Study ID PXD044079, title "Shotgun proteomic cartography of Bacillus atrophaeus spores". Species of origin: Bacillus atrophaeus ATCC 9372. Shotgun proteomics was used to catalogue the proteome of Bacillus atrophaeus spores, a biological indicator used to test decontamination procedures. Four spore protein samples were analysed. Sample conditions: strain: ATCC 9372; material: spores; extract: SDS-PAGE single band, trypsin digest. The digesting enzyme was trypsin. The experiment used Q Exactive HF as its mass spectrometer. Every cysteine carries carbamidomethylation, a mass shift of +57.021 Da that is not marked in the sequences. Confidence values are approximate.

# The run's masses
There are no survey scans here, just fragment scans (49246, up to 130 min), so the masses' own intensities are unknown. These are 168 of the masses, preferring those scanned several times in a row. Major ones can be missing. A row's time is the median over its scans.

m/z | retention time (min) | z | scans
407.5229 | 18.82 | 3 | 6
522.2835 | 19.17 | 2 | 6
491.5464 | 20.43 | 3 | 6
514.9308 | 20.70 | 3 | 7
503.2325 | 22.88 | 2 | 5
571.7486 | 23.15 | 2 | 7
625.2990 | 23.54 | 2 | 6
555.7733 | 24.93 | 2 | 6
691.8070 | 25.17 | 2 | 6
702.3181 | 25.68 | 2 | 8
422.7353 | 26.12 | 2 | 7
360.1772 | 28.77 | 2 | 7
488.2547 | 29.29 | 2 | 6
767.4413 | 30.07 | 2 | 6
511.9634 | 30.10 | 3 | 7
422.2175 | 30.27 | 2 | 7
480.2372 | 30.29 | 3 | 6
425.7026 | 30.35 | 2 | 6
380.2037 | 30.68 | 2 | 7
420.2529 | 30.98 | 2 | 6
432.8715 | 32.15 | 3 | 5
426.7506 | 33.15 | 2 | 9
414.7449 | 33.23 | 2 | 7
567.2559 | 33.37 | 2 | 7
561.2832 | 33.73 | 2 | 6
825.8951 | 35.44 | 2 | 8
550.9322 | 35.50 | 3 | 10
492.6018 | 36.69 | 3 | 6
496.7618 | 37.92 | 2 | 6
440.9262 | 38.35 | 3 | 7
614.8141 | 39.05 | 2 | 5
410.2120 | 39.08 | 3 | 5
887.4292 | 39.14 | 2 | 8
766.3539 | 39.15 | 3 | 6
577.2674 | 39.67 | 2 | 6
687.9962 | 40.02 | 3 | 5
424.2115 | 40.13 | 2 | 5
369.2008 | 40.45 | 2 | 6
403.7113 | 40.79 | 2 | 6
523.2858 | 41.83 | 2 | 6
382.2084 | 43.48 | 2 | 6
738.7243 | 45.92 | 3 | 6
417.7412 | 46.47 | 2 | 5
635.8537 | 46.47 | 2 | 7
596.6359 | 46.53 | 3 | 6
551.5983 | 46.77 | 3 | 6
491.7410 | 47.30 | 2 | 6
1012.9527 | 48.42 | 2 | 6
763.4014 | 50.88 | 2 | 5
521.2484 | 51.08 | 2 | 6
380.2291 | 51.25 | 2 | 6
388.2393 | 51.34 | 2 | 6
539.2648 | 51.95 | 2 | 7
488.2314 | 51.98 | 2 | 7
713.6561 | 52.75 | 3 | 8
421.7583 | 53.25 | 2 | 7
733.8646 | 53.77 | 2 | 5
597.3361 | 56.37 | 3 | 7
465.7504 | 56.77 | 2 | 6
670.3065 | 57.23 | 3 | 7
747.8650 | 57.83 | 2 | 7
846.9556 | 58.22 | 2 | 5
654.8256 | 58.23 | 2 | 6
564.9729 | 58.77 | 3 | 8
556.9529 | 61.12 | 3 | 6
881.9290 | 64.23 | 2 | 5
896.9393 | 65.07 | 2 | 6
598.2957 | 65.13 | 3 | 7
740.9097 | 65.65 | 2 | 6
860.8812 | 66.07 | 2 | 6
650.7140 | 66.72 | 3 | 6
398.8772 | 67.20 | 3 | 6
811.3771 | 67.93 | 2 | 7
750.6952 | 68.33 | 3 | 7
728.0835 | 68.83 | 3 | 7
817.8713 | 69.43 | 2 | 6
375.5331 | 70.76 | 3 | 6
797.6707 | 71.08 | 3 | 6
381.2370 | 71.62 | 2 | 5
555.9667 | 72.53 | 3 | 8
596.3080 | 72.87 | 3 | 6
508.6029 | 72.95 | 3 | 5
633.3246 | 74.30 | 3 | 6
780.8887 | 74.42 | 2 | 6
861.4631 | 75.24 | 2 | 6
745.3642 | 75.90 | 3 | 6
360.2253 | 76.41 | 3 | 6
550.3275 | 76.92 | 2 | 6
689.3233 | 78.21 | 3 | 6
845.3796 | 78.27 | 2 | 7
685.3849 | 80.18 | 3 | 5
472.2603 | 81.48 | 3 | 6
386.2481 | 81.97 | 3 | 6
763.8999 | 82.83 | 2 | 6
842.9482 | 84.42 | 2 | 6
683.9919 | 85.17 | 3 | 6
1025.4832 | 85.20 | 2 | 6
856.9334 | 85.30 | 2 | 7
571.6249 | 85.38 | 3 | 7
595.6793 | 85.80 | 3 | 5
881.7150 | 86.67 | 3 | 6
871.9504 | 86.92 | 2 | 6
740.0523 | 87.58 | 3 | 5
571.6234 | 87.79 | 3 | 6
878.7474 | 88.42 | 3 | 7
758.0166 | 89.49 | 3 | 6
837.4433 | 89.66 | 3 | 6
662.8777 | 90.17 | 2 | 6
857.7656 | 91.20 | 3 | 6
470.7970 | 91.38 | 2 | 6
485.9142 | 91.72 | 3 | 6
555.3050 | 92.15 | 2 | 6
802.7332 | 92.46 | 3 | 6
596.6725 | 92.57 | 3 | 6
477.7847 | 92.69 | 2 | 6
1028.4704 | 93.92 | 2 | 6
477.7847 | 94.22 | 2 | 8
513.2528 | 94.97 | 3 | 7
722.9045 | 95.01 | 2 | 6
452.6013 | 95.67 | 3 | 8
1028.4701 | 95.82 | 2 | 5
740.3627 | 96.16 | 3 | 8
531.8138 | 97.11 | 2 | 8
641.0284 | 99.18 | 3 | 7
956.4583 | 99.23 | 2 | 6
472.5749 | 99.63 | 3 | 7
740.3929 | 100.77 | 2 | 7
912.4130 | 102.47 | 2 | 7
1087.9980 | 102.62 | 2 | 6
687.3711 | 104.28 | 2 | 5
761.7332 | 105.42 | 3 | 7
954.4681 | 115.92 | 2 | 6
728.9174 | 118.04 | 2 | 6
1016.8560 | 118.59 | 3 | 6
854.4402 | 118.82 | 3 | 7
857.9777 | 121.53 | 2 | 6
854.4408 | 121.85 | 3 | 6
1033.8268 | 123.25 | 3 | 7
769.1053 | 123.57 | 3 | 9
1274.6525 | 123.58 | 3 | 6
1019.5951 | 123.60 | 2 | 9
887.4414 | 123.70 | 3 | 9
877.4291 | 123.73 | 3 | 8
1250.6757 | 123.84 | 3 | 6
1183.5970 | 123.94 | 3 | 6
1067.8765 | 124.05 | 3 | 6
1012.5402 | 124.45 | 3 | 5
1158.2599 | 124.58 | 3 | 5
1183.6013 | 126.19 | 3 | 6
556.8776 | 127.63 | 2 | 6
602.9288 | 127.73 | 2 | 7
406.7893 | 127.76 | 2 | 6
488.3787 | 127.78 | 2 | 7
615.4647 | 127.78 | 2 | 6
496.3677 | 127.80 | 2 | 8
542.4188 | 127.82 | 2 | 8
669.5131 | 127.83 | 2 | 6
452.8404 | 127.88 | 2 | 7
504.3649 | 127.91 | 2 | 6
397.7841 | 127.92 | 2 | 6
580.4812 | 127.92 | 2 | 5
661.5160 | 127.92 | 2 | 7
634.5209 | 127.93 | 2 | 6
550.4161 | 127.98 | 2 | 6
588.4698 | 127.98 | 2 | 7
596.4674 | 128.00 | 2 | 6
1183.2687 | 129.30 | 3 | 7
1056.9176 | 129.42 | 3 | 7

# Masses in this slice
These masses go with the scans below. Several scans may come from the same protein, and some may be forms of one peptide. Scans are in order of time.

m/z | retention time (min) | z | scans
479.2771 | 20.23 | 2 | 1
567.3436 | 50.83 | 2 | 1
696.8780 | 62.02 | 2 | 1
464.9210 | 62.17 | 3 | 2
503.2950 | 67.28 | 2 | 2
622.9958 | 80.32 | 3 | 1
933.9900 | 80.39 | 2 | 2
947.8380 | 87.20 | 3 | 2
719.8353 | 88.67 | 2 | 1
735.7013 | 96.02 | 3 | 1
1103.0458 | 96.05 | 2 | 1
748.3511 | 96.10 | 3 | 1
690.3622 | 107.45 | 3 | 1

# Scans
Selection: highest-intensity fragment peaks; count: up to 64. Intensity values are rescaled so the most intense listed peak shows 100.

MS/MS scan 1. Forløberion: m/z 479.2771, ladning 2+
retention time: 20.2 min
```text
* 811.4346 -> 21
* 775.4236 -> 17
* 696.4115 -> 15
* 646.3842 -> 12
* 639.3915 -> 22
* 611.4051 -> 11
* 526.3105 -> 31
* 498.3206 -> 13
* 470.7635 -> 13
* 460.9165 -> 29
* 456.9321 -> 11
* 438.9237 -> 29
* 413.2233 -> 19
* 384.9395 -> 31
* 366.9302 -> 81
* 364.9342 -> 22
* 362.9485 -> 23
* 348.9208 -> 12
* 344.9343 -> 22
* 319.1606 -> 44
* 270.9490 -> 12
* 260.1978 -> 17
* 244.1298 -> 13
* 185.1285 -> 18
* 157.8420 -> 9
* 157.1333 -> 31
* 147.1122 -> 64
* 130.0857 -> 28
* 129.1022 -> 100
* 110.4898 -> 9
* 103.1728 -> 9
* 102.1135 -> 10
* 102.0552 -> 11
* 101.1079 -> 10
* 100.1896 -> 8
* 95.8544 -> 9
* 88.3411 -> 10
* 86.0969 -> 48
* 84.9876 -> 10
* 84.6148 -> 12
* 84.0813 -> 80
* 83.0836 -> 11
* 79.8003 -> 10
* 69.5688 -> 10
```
Peptide call: RQQLLGDK 99%
Protein: Cytidylate kinase (cmk, A0ABM5LY80)
Marked peaks: Imm-K-NH3 84.0813, Imm-L/I 86.0969, Imm-K 101.1079, y1-H2O 129.1022, y1-NH3 130.0857, y1 147.1122, y2-H2O 244.1298, y3 319.1606, b3 413.2233, precursor-NH3²⁺ 470.7635, b4 526.3105, b5 639.3915, b6 696.4115, b7 811.4346

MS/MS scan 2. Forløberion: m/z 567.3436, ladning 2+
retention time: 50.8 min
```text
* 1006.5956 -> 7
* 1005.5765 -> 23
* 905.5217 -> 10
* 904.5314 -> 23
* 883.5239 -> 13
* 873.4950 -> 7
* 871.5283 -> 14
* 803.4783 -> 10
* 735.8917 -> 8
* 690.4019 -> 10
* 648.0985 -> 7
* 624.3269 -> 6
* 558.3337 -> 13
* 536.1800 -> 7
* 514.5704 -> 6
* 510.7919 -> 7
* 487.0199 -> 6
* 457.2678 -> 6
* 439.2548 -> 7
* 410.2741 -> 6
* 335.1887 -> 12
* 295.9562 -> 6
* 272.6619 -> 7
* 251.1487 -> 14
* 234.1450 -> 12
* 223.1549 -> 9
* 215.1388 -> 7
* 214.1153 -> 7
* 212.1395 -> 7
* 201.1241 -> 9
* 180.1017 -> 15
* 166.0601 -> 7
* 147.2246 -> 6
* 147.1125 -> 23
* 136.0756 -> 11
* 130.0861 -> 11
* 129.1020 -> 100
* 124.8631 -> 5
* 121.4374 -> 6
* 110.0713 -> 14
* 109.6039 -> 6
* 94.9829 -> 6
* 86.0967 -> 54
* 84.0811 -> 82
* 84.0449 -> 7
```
Peptide call: KTTIELITSK 99%
Protein: Cytidylate kinase (cmk, A0ABM5LY80)
Marked peaks: Imm-E-H2O 84.0449, Imm-K-NH3 84.0811, Imm-L/I 86.0967, y1-H2O 129.1020, y1-NH3 130.0861, y1 147.1125, b2-H2O 212.1395, y2 234.1450, y3 335.1887, precursor-H2O²⁺ 558.3337, y6 690.4019, y7 803.4783, y8 904.5314, y9 1005.5765

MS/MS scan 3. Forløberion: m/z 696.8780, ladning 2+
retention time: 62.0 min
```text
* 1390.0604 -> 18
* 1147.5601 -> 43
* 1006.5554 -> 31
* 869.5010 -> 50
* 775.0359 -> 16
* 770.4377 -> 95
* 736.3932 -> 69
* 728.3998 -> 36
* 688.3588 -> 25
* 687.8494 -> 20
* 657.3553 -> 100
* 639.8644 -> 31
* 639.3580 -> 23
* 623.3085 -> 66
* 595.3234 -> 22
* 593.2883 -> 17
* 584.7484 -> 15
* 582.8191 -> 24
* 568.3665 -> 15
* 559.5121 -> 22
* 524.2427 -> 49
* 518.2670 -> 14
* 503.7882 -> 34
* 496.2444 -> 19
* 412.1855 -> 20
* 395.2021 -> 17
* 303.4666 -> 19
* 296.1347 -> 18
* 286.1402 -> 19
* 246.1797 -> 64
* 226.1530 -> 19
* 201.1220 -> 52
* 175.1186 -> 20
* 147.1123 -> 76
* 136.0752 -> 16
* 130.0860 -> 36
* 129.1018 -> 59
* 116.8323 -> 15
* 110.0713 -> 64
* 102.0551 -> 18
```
Peptide call: DIGTHVLPNAEVK 99%
Protein: Cytidylate kinase (cmk, A0ABM5LY80)
Marked peaks: Imm-E 102.0551, Imm-H 110.0713, y1-H2O 129.1018, y1-NH3 130.0860, y1 147.1123, a2 201.1220, y2 246.1797, b3 286.1402, int(GTH) 296.1347, int(GTHV) 395.2021, a5 496.2444, y9²⁺ 503.7882, b5 524.2427, y11²⁺ 582.8191, b6 623.3085, y12²⁺ 639.3580, y12²⁺ isotope 639.8644, y6 657.3553, precursor-NH3²⁺ 688.3588, b7 736.3932, y7 770.4377, y8 869.5010, y9 1006.5554, b11 1147.5601

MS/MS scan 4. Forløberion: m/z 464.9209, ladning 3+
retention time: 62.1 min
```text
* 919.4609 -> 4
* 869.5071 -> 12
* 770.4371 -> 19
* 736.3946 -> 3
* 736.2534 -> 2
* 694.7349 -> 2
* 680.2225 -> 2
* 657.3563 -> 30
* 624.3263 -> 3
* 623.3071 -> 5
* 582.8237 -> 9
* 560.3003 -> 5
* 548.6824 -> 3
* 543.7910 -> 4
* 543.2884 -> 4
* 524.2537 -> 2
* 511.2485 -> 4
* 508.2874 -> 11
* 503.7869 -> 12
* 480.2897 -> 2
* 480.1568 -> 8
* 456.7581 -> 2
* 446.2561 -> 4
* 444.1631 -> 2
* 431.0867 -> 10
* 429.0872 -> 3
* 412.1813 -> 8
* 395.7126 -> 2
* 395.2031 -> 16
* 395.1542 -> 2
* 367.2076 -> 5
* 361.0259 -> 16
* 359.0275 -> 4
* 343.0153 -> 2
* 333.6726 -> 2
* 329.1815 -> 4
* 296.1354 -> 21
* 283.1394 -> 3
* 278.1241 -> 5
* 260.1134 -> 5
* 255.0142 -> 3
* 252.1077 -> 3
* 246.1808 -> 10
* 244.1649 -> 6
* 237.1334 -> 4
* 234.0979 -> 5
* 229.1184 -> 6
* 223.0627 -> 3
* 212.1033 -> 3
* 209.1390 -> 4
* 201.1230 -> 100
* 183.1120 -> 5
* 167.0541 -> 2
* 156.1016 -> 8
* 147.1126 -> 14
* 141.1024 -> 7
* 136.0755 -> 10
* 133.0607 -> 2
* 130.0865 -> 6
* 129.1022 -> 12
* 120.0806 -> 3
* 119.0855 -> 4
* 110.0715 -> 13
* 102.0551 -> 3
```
Same neutral mass as scan 3, at another charge and at about the same time. The peaks in common include scan 3's b7, y1, y2, y6, y7, y8, y9²⁺ and y11²⁺.
Peptide call: DIGTHVLPNAEVK 99%
Protein: Cytidylate kinase (cmk, A0ABM5LY80)
Marked peaks: Imm-E 102.0551, Imm-H 110.0715, y1-H2O 129.1022, y1-NH3 130.0865, y1 147.1126, a2 201.1230, int(HV-CO) 209.1390, int(PN) 212.1033, b2 229.1184, int(HV) 237.1334, y2 246.1808, int(GTH-H2O) 278.1241, int(PNA) 283.1394, int(GTH) 296.1354, y6²⁺ 329.1815, int(GTHV) 395.2031, int(PNAE) 412.1813, y4 446.2561, y9²⁺ 503.7869, int(PNAEV) 511.2485, b5 524.2537, y5 560.3003, y11²⁺ 582.8237, b6 623.3071, y6 657.3563, b7 736.3946, y7 770.4371, y8 869.5071

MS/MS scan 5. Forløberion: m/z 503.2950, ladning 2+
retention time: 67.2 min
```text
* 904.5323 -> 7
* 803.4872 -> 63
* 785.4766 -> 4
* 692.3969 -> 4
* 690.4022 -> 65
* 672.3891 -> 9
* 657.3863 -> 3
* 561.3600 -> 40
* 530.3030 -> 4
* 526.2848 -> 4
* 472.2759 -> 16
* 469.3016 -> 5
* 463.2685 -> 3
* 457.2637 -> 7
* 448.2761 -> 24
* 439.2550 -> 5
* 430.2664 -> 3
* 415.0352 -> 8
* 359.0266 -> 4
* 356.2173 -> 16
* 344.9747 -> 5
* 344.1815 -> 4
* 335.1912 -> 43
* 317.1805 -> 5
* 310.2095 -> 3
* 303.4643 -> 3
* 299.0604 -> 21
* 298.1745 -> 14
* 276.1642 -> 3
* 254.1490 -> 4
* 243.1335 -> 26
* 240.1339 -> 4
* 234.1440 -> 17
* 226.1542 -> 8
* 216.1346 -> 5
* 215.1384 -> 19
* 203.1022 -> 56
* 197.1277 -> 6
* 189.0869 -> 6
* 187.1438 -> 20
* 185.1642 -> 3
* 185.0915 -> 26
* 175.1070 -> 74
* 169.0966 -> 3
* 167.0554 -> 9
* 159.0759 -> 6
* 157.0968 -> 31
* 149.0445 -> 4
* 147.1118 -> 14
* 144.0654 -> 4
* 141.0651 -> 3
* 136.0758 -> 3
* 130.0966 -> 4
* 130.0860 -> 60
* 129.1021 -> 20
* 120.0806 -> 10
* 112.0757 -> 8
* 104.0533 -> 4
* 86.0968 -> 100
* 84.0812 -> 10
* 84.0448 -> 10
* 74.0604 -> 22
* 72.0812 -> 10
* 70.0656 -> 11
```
Against scan 2, this peptide measures about 128.10 Da lighter. The peaks in common include scan 2's y1, y2, y3, y6, y7 and y8.
Peptide call: TTIELITSK 99%
Protein: Cytidylate kinase (cmk, A0ABM5LY80)
Marked peaks: a1 74.0604, Imm-E-H2O 84.0448, Imm-K-NH3 84.0812, Imm-L/I 86.0968, y1-H2O 129.1021, y1-NH3 130.0860, y1 147.1118, a2 175.1070, b2-H2O 185.0915, int(TI-CO) 187.1438, int(TS) 189.0869, int(TI-H2O) 197.1277, b2 203.1022, int(TI) 215.1384, y2-H2O 216.1346, y2 234.1440, int(IE) 243.1335, b3-H2O 298.1745, y3-H2O 317.1805, y3 335.1912, int(TIE) 344.1815, int(IEL) 356.2173, y4-H2O 430.2664, y4 448.2761, int(TIEL) 457.2637, int(IELI) 469.3016, y5 561.3600, y6-H2O 672.3891, y6 690.4022, y7-H2O 785.4766, y7 803.4872, y8 904.5323

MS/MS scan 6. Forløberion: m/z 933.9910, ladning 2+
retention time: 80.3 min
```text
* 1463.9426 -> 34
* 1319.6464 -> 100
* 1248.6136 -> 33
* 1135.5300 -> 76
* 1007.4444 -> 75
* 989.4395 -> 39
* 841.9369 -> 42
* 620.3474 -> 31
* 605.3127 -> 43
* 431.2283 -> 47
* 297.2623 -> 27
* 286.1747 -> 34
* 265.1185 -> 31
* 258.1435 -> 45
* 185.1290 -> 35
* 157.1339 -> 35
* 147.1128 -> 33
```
Peptide call: AITYVALKESADLTDEK 99%
Protein: Cytidylate kinase (cmk, A0ABM5LY80)
Marked peaks: y1 147.1128, a2 157.1339, b2 185.1290, y2-H2O 258.1435, int(TY) 265.1185, b3 286.1747, b4-H2O 431.2283, y5 605.3127, y15²⁺ 841.9369, y9-H2O 989.4395, y9 1007.4444, y10 1135.5300, y11 1248.6136, y12 1319.6464

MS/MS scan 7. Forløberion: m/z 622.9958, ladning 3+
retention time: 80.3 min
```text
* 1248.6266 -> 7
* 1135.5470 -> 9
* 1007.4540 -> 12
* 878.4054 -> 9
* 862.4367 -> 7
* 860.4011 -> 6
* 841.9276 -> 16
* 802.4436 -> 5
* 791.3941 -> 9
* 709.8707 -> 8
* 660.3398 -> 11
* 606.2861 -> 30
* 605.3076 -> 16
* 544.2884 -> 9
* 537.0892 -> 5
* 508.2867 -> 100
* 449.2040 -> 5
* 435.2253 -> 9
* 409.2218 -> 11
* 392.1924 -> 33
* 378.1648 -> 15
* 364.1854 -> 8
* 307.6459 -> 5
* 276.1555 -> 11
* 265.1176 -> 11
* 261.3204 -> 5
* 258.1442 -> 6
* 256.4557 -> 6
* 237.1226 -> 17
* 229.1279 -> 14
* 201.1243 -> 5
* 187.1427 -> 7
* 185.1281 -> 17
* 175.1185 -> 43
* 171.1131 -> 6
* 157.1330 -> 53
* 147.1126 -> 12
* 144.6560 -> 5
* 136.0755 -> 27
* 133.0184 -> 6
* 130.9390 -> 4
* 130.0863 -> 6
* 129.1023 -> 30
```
Same neutral mass as scan 6, at another charge and at about the same time. Shared peaks include scan 6's b2, y1, y5, y9, y10, y11 and y15²⁺.
Peptide call: AITYVALKESADLTDEK 99%
Protein: Cytidylate kinase (cmk, A0ABM5LY80)
Marked peaks: y1-H2O 129.1023, y1-NH3 130.0863, Imm-Y 136.0755, y1 147.1126, a2 157.1330, b2 185.1281, y2-H2O 258.1442, y2 276.1555, int(TYV) 364.1854, int(TYVA) 435.2253, y5 605.3076, y12²⁺ 660.3398, y13²⁺ 709.8707, y14²⁺ 791.3941, y15²⁺ 841.9276, y8-H2O 860.4011, y8 878.4054, y9 1007.4540, y10 1135.5470, y11 1248.6266

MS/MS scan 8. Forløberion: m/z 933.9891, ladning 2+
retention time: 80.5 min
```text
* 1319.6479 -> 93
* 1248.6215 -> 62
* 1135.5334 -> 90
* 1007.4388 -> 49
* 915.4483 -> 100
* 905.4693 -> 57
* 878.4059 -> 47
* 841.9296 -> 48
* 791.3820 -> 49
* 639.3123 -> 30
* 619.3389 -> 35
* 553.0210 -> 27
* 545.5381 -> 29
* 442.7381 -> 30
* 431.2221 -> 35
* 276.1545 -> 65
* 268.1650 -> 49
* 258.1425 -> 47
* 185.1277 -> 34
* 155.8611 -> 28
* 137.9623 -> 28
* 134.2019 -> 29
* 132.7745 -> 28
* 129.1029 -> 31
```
The same neutral mass as scan 7, at another charge and at about the same time. The peaks in common include that scan's b2, y2, y8, y9, y10, y11 and y15²⁺.
Peptide call: AITYVALKESADLTDEK 99%
Protein: Cytidylate kinase (cmk, A0ABM5LY80)
Marked peaks: y1-H2O 129.1029, b2 185.1277, y2-H2O 258.1425, b3-H2O 268.1650, y2 276.1545, b4-H2O 431.2221, b6 619.3389, y7 791.3820, y15²⁺ 841.9296, y8 878.4059, y9 1007.4388, y10 1135.5334, y11 1248.6215, y12 1319.6479

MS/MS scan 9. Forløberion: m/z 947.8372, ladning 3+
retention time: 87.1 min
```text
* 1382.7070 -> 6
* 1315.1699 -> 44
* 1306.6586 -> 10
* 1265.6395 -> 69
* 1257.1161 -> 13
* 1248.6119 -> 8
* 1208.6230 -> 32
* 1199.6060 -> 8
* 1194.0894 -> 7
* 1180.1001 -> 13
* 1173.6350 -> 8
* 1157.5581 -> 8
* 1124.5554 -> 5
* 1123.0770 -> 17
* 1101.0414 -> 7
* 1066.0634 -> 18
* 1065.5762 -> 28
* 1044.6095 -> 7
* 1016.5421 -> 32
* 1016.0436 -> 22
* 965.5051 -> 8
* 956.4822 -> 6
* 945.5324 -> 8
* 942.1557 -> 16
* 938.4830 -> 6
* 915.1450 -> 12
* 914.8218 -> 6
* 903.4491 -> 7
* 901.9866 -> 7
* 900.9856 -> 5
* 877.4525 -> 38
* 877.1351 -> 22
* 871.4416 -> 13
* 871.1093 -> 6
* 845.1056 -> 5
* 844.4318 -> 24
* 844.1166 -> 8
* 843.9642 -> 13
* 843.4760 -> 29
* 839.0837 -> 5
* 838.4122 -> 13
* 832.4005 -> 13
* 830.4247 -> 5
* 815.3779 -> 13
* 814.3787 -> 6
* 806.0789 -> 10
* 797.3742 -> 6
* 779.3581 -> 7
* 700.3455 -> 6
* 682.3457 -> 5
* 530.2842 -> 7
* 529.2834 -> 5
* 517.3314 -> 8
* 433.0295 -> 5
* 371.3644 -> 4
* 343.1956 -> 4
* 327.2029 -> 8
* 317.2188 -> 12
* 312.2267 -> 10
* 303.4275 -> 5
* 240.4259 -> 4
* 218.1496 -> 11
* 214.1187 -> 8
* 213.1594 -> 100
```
Peptide call: VLVNGNDVTEDIRKDEVSNQVSIVAK 99%
Protein: Cytidylate kinase (cmk, A0ABM5LY80)
Marked peaks: b2 213.1594, int(VN) 214.1187, y2 218.1496, b3 312.2267, y3 317.2188, int(LVN) 327.2029, y5 517.3314, y15²⁺ 843.4760, y16²⁺ 900.9856, precursor-NH3³⁺ 942.1557, y9 945.5324, y17²⁺ 965.5051, y18²⁺ 1016.0436, y18²⁺ isotope 1016.5421, y10 1044.6095, y19²⁺ 1065.5762, y20²⁺ 1123.0770, y11 1173.6350, y21²⁺ 1180.1001, y22-H2O²⁺ 1199.6060, y22²⁺ 1208.6230, y23-NH3²⁺ 1257.1161, y23²⁺ 1265.6395, y24-NH3²⁺ 1306.6586, y24²⁺ 1315.1699

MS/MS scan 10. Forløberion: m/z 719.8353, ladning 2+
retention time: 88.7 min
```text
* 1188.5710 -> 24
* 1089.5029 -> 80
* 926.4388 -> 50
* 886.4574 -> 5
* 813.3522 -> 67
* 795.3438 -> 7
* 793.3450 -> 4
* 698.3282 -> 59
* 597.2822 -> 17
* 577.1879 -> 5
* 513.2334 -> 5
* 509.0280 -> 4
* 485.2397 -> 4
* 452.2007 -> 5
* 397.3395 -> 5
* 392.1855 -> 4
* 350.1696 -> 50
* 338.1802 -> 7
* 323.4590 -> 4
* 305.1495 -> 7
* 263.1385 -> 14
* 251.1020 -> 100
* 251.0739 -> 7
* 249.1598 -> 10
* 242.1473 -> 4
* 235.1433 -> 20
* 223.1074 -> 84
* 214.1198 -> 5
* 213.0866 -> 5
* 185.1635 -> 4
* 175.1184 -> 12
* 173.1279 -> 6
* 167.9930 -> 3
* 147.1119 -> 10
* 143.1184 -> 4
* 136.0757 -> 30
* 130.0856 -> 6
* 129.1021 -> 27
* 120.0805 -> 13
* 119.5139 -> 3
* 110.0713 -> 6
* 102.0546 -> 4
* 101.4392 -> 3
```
Peptide call: SYVYIDTGAMYR 99%
Protein: Cytidylate kinase (cmk, A0ABM5LY80)
Marked peaks: Imm-Y 136.0757, y1 175.1184, a2 223.1074, int(YV-CO) 235.1433, b2 251.1020, int(YV) 263.1385, y2 338.1802, b3 350.1696, a4 485.2397, b4 513.2334, y5 597.2822, y6 698.3282, y7-H2O 795.3438, y7 813.3522, y8 926.4388, y9 1089.5029, y10 1188.5710

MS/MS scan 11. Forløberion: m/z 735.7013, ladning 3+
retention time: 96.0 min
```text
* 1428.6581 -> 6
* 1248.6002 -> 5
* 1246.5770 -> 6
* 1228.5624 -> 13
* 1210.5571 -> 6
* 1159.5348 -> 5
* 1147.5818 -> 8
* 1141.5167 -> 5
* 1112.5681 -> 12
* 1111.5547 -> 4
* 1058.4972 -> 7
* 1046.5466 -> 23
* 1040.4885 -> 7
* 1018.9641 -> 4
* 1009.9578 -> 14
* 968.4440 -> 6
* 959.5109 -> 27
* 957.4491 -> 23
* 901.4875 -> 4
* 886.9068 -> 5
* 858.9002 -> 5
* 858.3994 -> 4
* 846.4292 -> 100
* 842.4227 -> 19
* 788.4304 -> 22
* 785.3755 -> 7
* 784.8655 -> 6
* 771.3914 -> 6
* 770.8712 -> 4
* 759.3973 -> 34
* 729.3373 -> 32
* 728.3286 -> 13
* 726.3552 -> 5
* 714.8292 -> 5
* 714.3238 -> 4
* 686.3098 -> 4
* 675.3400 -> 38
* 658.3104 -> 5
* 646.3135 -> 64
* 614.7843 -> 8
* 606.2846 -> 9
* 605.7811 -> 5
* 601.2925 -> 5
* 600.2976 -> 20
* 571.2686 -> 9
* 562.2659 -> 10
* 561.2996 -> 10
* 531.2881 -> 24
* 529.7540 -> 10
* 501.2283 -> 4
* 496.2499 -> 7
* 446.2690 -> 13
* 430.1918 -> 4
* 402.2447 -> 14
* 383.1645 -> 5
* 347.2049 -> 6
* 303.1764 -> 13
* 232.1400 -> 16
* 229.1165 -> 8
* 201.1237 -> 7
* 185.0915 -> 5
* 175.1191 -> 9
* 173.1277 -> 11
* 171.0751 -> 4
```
Peptide call: KADDAVEIDTTSLSIDEVAGR 99%
Protein: Cytidylate kinase (cmk, A0ABM5LY80)
Marked peaks: int(SL-CO) 173.1277, y1 175.1191, int(SL) 201.1237, int(VE) 229.1165, y2 232.1400, y3 303.1764, y4 402.2447, b4 430.1918, b5 501.2283, b10²⁺ 529.7540, y5 531.2881, b11-H2O²⁺ 571.2686, b6 600.2976, b12-H2O²⁺ 614.7843, y6 646.3135, b7 729.3373, y7 759.3973, b15-H2O²⁺ 771.3914, b8 842.4227, y8 846.4292, b9 957.4491, y9 959.5109, b10-H2O 1040.4885, y10 1046.5466, b10 1058.4972, y11 1147.5818, b11 1159.5348, b12-H2O 1228.5624, b12 1246.5770

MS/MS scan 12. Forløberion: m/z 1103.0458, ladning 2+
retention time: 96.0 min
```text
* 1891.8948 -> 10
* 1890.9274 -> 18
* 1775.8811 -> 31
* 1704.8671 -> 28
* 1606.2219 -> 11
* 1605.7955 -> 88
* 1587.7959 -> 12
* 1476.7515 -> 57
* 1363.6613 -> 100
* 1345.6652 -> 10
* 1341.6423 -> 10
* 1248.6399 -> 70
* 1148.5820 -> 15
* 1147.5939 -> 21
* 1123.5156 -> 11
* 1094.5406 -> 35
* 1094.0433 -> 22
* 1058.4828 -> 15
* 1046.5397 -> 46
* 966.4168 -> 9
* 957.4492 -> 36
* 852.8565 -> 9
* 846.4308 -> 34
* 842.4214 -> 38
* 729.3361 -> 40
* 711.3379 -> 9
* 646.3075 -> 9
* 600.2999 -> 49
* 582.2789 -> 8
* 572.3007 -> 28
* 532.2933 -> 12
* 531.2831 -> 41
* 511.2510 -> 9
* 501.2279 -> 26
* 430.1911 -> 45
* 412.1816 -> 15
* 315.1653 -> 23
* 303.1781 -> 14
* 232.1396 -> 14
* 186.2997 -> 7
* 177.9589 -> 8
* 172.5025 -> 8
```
Same neutral mass as scan 11, in a different charge state and at about the same time. Shared peaks include that scan's b10, y2, y3, y5, y6, y8, y10 and y11.
Peptide call: KADDAVEIDTTSLSIDEVAGR 99%
Protein: Cytidylate kinase (cmk, A0ABM5LY80)
Marked peaks: y2 232.1396, y3 303.1781, b3 315.1653, b4-H2O 412.1816, b4 430.1911, b5 501.2279, y5 531.2831, a6 572.3007, b6-H2O 582.2789, b6 600.2999, y6 646.3075, b7-H2O 711.3379, b7 729.3361, b8 842.4214, y8 846.4308, b9 957.4492, y10 1046.5397, b10 1058.4828, precursor-H2O²⁺ 1094.0433, precursor-NH3²⁺ 1094.5406, y11 1147.5939, y12 1248.6399, b13-H2O 1341.6423, y13-H2O 1345.6652, y13 1363.6613, y14 1476.7515, y15-H2O 1587.7959, y15 1605.7955, y16 1704.8671, y17 1775.8811, y18 1890.9274

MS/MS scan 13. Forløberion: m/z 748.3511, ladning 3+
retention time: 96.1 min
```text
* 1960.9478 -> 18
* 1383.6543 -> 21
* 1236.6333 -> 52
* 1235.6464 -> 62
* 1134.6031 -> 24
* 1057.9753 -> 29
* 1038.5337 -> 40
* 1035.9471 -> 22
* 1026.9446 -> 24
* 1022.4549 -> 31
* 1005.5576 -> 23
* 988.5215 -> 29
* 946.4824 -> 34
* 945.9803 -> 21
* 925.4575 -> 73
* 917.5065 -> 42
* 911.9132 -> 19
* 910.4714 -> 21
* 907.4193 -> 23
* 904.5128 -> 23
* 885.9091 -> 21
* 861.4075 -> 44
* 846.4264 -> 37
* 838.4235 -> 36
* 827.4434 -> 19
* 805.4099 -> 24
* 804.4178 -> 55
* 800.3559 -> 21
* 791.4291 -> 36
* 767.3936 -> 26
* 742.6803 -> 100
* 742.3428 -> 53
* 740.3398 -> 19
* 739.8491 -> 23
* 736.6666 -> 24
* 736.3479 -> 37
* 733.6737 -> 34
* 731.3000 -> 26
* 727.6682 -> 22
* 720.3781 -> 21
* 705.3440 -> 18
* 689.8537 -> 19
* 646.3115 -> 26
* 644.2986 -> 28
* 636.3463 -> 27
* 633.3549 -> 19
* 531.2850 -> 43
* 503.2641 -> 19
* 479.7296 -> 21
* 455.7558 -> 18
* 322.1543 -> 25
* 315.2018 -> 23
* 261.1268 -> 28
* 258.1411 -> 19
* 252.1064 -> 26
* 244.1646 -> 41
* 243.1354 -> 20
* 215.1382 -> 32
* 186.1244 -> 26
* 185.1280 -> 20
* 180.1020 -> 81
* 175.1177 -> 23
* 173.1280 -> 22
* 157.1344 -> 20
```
Peptide call: KADDAVEIDTTSLSIDEVAGR plus a calcium ion in place of two protons (+37.947 Da), site not determined 40%
Protein: Cytidylate kinase (cmk, A0ABM5LY80), if the peptide is right
Marked peaks: y1 175.1177, y5 531.2850, y6 646.3115, precursor-H2O³⁺ 742.3428, precursor-H2O³⁺ isotope 742.6803, y8 846.4264, y17²⁺ 907.4193, y19²⁺ 1022.4549, y20²⁺ 1057.9753

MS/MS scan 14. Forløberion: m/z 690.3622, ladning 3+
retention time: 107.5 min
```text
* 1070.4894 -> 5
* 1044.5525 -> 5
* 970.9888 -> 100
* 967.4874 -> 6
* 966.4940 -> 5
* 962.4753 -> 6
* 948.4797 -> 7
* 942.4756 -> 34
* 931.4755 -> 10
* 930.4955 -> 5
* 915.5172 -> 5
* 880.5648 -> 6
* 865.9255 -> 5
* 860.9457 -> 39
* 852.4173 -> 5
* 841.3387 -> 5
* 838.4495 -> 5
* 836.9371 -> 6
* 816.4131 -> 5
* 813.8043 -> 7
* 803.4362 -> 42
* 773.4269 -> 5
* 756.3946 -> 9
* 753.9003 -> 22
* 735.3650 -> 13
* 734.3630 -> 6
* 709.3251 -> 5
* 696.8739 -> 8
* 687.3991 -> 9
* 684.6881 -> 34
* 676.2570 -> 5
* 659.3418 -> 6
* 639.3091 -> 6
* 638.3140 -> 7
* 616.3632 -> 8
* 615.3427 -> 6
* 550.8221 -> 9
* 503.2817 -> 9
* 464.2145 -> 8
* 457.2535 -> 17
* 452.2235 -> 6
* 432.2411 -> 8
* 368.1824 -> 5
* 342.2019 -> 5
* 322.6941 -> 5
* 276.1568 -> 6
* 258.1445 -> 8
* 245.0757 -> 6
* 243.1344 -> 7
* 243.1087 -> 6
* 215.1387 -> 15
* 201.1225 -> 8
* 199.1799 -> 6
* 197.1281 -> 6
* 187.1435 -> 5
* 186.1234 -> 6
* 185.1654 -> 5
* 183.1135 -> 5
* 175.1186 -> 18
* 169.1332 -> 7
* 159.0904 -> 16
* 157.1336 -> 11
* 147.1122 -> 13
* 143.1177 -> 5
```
Peptide call: KGYDVNYETLIEEIARR 99%
Protein: Cytidylate kinase (cmk, A0ABM5LY80)
Marked peaks: y1 175.1186, b2 186.1234, int(TL-CO) 187.1435, int(TL-H2O) 197.1281, int(TL) 215.1387, int(IE) 243.1344, y5²⁺ 322.6941, b4 464.2145, y9²⁺ 550.8221, y10²⁺ 615.3427, precursor-NH3³⁺ 684.6881, y11²⁺ 696.8739, y12²⁺ 753.9003, y6-NH3 756.3946, y6 773.4269, y13²⁺ 803.4362, y14-NH3²⁺ 852.4173, y14²⁺ 860.9457, y15²⁺ 942.4756, y16-NH3²⁺ 962.4753, y16²⁺ 970.9888, b9 1070.4894

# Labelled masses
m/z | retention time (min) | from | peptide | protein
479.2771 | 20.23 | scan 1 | RQQLLGDK | cmk
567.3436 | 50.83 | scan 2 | KTTIELITSK | cmk
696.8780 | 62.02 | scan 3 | DIGTHVLPNAEVK | cmk
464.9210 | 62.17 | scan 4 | DIGTHVLPNAEVK | cmk
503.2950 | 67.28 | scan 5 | TTIELITSK | cmk
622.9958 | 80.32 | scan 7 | AITYVALKESADLTDEK | cmk
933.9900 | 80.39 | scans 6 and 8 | AITYVALKESADLTDEK | cmk
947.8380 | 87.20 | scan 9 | VLVNGNDVTEDIRKDEVSNQVSIVAK | cmk
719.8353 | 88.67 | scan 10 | SYVYIDTGAMYR | cmk
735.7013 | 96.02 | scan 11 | KADDAVEIDTTSLSIDEVAGR | cmk
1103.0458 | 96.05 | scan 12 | KADDAVEIDTTSLSIDEVAGR | cmk
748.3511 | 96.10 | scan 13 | KADDAVEIDTTSLSIDEVAGR + a calcium ion in place of two protons (+37.947 Da) (site open) (only a guess) | cmk, if the peptide is right
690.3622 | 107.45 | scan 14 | KGYDVNYETLIEEIARR | cmk

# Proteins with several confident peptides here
- Scans 1, 2, 3, 4, 5, 6, 7, 8, 9, 10, 11, 12 and 14: 9 peptides of Cytidylate kinase (cmk, A0ABM5LY80). These scans cover residues 29-57, 65-74, 79-104, 115-122, 131-143, 164-180 and 194-214 of its 228 residues. Scan 13 may belong here too.